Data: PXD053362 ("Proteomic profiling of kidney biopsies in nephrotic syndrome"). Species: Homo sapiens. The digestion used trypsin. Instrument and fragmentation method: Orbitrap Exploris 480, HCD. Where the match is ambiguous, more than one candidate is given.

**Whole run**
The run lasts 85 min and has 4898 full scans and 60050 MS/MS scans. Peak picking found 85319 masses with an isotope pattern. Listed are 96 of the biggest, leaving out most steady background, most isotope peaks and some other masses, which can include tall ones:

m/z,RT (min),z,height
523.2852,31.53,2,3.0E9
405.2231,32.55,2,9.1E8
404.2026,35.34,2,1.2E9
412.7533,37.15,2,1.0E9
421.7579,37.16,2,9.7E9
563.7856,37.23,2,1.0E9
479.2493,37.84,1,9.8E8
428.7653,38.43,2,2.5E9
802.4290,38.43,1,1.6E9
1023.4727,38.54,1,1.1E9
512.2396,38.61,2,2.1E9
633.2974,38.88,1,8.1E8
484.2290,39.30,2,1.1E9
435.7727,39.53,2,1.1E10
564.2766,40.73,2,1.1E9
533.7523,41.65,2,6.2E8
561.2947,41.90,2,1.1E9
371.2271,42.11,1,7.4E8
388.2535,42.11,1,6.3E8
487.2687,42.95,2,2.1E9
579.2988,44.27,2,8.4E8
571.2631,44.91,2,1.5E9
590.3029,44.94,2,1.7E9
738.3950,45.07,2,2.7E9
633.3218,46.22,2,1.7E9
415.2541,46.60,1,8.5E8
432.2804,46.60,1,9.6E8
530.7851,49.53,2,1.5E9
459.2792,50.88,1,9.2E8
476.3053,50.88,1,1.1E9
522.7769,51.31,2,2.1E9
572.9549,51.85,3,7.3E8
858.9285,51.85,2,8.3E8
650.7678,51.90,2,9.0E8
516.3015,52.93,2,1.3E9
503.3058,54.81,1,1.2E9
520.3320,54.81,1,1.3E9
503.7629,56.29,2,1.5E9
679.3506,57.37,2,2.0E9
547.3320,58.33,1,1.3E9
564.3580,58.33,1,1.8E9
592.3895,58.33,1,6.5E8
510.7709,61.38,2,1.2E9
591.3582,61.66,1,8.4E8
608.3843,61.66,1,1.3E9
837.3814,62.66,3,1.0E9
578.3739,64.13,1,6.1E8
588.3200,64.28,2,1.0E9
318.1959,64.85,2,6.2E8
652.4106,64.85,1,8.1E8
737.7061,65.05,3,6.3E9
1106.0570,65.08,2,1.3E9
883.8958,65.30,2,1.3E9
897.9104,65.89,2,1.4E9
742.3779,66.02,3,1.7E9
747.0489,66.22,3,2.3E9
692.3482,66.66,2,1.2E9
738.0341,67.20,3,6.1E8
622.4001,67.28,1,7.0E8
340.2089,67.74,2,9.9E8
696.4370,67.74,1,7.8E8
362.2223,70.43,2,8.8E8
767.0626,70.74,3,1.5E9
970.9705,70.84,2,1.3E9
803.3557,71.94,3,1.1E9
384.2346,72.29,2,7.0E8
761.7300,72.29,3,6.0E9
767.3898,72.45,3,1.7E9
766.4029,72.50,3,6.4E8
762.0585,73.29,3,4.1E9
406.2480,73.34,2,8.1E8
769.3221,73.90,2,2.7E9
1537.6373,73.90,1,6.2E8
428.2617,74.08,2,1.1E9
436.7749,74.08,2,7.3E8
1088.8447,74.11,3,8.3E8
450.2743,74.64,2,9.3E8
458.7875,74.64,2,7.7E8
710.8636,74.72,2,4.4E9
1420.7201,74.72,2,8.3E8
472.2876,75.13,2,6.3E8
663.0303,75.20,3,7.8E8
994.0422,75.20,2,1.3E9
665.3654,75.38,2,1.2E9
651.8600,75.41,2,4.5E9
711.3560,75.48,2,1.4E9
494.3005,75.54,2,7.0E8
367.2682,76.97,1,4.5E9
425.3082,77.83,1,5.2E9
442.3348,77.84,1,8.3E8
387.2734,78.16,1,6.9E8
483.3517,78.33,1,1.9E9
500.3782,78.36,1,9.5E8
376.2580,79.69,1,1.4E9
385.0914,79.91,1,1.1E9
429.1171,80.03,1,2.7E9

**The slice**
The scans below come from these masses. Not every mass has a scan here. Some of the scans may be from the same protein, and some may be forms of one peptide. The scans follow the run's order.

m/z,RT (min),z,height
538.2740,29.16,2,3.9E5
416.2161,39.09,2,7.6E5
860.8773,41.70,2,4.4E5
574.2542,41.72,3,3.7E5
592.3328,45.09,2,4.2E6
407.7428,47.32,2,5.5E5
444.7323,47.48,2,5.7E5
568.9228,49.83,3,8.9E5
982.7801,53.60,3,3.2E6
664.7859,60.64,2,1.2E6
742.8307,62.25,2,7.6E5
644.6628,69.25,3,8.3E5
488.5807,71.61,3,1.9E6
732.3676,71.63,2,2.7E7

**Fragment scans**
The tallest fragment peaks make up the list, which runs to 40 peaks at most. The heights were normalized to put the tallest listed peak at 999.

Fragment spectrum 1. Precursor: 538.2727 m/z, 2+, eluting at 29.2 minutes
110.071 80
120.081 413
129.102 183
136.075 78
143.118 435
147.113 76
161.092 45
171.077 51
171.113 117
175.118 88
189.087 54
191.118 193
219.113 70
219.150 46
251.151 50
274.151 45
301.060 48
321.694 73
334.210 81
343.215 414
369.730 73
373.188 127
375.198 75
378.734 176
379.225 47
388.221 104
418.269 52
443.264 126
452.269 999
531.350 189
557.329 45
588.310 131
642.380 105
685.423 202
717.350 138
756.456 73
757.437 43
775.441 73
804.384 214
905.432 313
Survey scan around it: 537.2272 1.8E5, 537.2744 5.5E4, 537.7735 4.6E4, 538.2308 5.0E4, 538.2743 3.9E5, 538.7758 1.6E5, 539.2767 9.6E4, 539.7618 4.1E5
Fragment assignments:
  175.12 y1+ +R
  375.20 y3+ +AE
  588.31 y5+ +NV
  717.35 y6+ +E
  804.38 y7+ +S
  905.43 y8+ +T
  171.11 b2+ +GI
  143.12 a2+
Leading candidate: GITSENVAER
Match probability: 99%

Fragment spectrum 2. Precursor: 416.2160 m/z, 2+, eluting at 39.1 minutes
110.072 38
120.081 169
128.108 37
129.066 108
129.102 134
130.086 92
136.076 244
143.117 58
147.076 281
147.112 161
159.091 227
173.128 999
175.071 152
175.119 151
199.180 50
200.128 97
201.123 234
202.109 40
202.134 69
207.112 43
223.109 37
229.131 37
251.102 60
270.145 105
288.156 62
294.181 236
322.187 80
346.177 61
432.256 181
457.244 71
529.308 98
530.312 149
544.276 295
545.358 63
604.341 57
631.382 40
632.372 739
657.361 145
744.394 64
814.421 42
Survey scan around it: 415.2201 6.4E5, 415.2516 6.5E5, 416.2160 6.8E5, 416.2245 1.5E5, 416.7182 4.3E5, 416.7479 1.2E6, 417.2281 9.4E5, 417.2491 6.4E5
Fragment assignments:
  147.11 y1+ +K
  294.18 y2+ +F
  457.24 y3+ +Y
  544.28 y4+ +S
  657.36 y5+ +L
  744.39 y6+ +S
  175.07 b2+ +SS
  288.16 b3+ +L
  129.10 y1-H2O+
  130.09 y1-NH3+
  270.15 b3-H2O+
  147.08 a2+
  120.08 imm. F
  136.08 imm. Y
Leading candidate: SSLSYFK
Match probability: 99%

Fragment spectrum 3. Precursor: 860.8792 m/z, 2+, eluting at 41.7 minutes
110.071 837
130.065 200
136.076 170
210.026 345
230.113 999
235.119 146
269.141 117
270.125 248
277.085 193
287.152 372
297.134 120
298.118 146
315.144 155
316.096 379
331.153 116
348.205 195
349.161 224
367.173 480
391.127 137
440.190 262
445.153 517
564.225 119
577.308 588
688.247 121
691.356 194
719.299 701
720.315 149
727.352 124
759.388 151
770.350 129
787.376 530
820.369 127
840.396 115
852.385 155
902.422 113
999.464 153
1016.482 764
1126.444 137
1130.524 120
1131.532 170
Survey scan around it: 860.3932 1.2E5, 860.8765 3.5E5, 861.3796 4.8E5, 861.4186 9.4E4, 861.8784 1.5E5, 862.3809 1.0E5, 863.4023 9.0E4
Fragment assignments:
  230.11 y2+ +PN
  367.17 y3+ +H
  577.31 y5+ +PI
  691.36 y6+ +N
  1016.48 y9+ +PNN
  1130.52 y10+ +N
  315.14 b2+ +QW
  349.16 y3-H2O+
  902.42 y8-NH3+
  999.46 y9-NH3+
  297.13 b2-H2O+
  298.12 b2-NH3+
  445.15 b3-NH3+
  688.25 b5-NH3+
  1126.44 b9-H2O+
  287.15 a2+
  235.12 int HP
  277.09 int M[Oxidation]E
  348.21 int PIH
  391.13 int M[Oxidation]EN
  440.19 int NPNN
  110.07 imm. H
Leading candidate: QWM[Oxidation]ENPNNNPIHPN
Match probability: 99%

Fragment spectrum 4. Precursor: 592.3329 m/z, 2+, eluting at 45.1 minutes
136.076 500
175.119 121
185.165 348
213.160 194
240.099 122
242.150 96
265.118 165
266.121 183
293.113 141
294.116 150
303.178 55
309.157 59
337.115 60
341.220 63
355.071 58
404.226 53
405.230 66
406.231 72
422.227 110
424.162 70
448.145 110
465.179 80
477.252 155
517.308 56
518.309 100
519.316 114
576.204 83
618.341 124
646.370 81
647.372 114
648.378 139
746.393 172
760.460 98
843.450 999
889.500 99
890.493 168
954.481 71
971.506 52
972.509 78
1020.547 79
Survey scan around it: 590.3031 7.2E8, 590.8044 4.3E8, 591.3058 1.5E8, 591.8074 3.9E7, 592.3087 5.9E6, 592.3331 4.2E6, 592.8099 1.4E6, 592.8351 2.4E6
Fragment assignments:
  175.12 y1+ +R
  618.34 y6+
  746.39 y8+ +GA
  843.45 y9+ +P
  422.23 y9++
  971.51 y10+ +Q
  213.16 b2+ +VL
  341.22 b3+ +Q
  954.48 y10-NH3+
  185.17 a2+
  242.15 int GAI
Leading candidate: VLQPGAGAIMAR
Match probability: 80%

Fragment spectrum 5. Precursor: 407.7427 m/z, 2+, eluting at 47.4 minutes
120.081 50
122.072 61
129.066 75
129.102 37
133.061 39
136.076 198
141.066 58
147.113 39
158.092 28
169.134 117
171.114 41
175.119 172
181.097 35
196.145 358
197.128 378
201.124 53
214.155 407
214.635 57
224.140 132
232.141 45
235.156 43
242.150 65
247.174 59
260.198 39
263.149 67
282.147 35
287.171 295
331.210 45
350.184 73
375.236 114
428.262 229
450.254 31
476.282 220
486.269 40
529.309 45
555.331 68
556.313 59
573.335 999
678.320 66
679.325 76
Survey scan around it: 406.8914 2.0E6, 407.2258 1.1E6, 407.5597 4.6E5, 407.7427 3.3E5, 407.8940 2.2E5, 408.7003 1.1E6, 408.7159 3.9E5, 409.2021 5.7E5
Fragment assignments:
  175.12 y1+ +R
  375.24 y3+ +TV
  476.28 y4+ +T
  573.34 y5+ +P
  287.17 y5++
  242.15 b2+ +QL
  158.09 y1-NH3+
  555.33 y5-H2O+
  556.31 y5-NH3+
  224.14 b2-H2O+
  214.16 a2+
  201.12 int TV
Leading candidate: QLPTTVR
Match probability: 95%

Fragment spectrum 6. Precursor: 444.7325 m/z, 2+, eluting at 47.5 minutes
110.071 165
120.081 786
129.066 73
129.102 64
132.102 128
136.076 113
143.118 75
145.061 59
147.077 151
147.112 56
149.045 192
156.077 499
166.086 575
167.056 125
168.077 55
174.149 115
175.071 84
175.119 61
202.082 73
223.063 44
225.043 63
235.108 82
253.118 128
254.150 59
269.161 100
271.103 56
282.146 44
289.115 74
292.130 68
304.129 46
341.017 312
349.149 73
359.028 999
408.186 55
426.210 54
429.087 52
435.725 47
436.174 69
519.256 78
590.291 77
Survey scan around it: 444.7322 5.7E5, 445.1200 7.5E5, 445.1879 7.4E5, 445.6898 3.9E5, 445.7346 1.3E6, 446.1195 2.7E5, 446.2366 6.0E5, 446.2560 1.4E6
Fragment assignments:
  156.08 y1+ +H
  269.16 y2+ +L
  519.26 y4+ +SY
  590.29 y5+ +A
  168.08 b2-H2O+
  282.15 b3-NH3+
  435.73 parent-H2O++
  110.07 imm. H
  136.08 imm. Y
Leading candidate: QGLASYLH
Match probability: 98%

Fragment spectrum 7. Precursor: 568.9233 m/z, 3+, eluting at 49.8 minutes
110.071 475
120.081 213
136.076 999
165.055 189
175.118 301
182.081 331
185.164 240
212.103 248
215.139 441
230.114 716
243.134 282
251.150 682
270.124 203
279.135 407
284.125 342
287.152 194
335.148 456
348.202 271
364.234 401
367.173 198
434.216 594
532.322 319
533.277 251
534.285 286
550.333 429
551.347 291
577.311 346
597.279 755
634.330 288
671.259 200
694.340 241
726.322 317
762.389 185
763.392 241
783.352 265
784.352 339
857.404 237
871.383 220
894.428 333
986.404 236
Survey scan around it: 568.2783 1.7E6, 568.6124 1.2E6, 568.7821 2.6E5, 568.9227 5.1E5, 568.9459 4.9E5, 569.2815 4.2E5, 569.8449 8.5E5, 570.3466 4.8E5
Relative to scan 3, this peptide measures about 16.00 Da lighter. Shared peaks include scan 3's y2+, y3+ and y5+.
Fragment assignments:
  230.11 y2+ +PN
  367.17 y3+ +H
  577.31 y5+ +PI
  212.10 y2-H2O+
  671.26 b5-H2O+
  287.15 a2+
  110.07 imm. H
Leading candidate: QWMENPNNNPIHPN
Match probability: 60%

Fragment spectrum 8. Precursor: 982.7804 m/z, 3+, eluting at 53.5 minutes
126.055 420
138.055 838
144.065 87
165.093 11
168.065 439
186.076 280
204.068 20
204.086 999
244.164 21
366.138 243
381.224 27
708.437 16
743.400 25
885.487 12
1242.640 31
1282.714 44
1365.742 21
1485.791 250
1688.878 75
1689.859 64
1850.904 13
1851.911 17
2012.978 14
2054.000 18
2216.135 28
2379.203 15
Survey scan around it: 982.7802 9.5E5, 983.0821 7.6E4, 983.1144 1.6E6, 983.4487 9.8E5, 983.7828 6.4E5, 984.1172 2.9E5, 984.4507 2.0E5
Fragment assignments:
  244.16 y2+ +PK
  381.22 y3+ +H
  708.44 y6+ +TLI
  885.49 b8-NH3+
  138.06 ox HexNAc fragment
  144.07 ox HexNAc fragment
  168.07 ox HexNAc-2H2O
  186.08 ox HexNAc-H2O
  204.09 ox HexNAc
  366.14 ox HexHexNAc
  743.40 Y1++
  1282.71 Y0+
  1485.79 Y1+
  1688.88 Y2+
  1850.90 Y3+
  2012.98 Y4+
  1851.91 Y3+ isotope
Leading candidate: AEFN[Glycan:HexNAc5Hex4]ITLIHPK
Match probability: 90%

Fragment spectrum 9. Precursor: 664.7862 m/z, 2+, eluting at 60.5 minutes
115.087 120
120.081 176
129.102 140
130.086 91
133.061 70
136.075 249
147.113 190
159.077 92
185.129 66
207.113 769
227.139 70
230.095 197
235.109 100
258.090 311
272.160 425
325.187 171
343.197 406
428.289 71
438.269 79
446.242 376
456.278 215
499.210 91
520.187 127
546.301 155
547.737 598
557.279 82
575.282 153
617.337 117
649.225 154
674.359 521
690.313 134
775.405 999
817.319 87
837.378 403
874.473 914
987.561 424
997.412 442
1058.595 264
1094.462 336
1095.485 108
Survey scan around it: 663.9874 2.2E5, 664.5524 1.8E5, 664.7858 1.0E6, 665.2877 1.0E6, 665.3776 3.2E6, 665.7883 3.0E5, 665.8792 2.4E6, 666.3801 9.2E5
Fragment assignments:
  147.11 y1+ +K
  446.24 y4+ +PAM
  575.28 y5+ +E
  690.31 y6+ +D
  837.38 y7+ +F
  997.41 y8+ +C[Carbamidomethyl]
  499.21 y8++
  1094.46 y9+ +P
  547.74 y9++
  235.11 b2+ +SF
  129.10 y1-H2O+
  130.09 y1-NH3+
  557.28 y5-H2O+
  207.11 a2+
  520.19 int PC[Carbamidomethyl]FD
  649.23 int PC[Carbamidomethyl]FDE
  120.08 imm. F
Leading candidate: SFPC[Carbamidomethyl]FDEPAMK
Match probability: 99%
Probable co-eluting peptide: SALALVTGAGSGIGR [z=2] - b2+ 159.08, b3+ 272.16, b4+ 343.20, b5+ 456.28, y6+ 546.30, y7+ 617.34, y8+ 674.36, y9+ 775.41, y10+ 874.47, y11+ 987.56, y12+ 1058.60

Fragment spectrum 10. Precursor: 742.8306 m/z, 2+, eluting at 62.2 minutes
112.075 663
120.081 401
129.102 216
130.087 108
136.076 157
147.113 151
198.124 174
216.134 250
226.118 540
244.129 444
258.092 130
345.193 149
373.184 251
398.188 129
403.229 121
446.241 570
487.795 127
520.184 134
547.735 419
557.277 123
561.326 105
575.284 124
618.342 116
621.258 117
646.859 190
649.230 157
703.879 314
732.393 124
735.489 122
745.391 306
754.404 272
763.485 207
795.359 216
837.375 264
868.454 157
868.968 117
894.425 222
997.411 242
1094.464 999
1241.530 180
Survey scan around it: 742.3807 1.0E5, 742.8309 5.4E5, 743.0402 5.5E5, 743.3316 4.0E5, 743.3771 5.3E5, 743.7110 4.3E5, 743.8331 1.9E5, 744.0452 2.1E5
Against scan 9, this peptide measures about 156.09 Da heavier. Recurring here: that scan's y1+, y4+, y5+, y7+, y8+, y9+ and y9++.
Fragment assignments:
  147.11 y1+ +K
  446.24 y4+ +PAM
  575.28 y5+ +E
  837.38 y7+ +FD
  997.41 y8+ +C[Carbamidomethyl]
  1094.46 y9+ +P
  547.74 y9++
  1241.53 y10+ +F
  244.13 b2+ +K[Formyl]S
  130.09 y1-NH3+
  557.28 y5-H2O+
  226.12 b2-H2O+
  373.18 b3-H2O+
  129.10 a1+
  216.13 a2+
  258.09 int PC[Carbamidomethyl]
  520.18 int PC[Carbamidomethyl]FD
  649.23 int PC[Carbamidomethyl]FDE
  120.08 imm. F
Leading candidate: K[Formyl]SFPC[Carbamidomethyl]FDEPAMK
Match probability: 90%

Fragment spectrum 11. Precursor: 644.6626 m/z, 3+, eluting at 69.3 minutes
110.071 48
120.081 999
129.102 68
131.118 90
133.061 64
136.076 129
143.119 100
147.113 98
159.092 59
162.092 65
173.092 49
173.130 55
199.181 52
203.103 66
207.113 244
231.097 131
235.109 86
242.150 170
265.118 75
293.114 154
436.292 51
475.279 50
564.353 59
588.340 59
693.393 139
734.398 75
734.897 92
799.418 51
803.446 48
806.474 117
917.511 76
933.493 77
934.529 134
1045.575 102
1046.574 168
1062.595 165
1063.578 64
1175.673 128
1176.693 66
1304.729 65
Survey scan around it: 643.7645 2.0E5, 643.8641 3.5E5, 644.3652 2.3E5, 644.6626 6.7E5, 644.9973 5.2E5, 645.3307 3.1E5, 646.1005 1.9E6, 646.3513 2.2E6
Fragment assignments:
  147.11 y1+ +K
  436.29 y3+ +FK[Methyl]
  564.35 y4+ +Q
  693.39 y5+ +E
  806.47 y6+ +L
  934.53 y7+ +Q
  1062.60 y8+ +Q
  1175.67 y9+ +L
  588.34 y9++
  1304.73 y10+ +E
  734.40 y11++ +Y
  235.11 b2+ +FS
  129.10 y1-H2O+
  917.51 y7-NH3+
  1045.58 y8-NH3+
  207.11 a2+
  203.10 int TE-CO
  231.10 int TE
  242.15 int LQ
  265.12 int EY-CO
  293.11 int EY
  120.08 imm. F
  136.08 imm. Y
  734.90 y11++ isotope
Leading candidate: FSTEYELQQLEQFK[Methyl]K
Match probability: 85%

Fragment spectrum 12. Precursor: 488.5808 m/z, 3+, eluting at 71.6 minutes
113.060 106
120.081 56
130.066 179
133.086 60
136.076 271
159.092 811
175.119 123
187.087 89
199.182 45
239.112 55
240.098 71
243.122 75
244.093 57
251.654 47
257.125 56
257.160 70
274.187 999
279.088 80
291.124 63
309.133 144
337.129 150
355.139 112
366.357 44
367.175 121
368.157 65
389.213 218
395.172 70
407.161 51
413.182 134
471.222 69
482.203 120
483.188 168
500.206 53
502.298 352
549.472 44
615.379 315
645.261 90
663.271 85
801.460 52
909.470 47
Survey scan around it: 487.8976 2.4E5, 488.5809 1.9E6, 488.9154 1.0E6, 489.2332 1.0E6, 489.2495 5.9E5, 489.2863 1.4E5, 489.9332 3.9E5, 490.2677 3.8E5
Fragment assignments:
  175.12 y1+ +R
  274.19 y2+ +V
  389.21 y3+ +D
  502.30 y4+ +I
  251.65 y4++
  615.38 y5+ +L
  801.46 y6+ +W
  257.13 b2+ +QQ
  500.21 b4+ +QD
  663.27 b5+ +Y
  257.16 y2-NH3+
  239.11 b2-H2O+
  240.10 b2-NH3+
  367.18 b3-H2O+
  368.16 b3-NH3+
  482.20 b4-H2O+
  483.19 b4-NH3+
  645.26 b5-H2O+
  244.09 int QD
  136.08 imm. Y
  159.09 imm. W
Leading candidate: QQQDYWLIDVR
Match probability: 99%

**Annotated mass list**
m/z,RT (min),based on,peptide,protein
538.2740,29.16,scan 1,GITSENVAER,ACAA1
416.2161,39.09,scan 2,SSLSYFK,ANPEP
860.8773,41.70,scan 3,QWM[Oxidation]ENPNNNPIHPN,ANPEP
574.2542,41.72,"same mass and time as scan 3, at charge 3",QWM[Oxidation]ENPNNNPIHPN,ANPEP
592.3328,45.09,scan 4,VLQPGAGAIMAR (uncertain),"ACAA1, if the peptide is right"
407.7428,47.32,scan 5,QLPTTVR,ANPEP
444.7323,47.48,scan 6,QGLASYLH,ANPEP
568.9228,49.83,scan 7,QWMENPNNNPIHPN (uncertain),"ANPEP, if the peptide is right"
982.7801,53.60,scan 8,AEFN[Glycan:HexNAc5Hex4]ITLIHPK,ANPEP
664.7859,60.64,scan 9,SFPC[Carbamidomethyl]FDEPAMK,ANPEP
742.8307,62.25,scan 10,K[Formyl]SFPC[Carbamidomethyl]FDEPAMK,ANPEP
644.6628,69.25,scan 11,FSTEYELQQLEQFK[Methyl]K,ANPEP
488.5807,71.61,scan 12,QQQDYWLIDVR,ANPEP
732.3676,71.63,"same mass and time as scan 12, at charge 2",QQQDYWLIDVR,ANPEP

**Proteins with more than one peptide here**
- Scans 2, 3, 5, 6, 8, 9, 10, 11 and 12: 9 peptides of Aminopeptidase N (ANPEP, P15144). These scans cover residues 219-241, 498-505, 531-537, 596-606, 700-706, 778-791 and 909-923 of its 967 residues. Scan 7 may belong here too.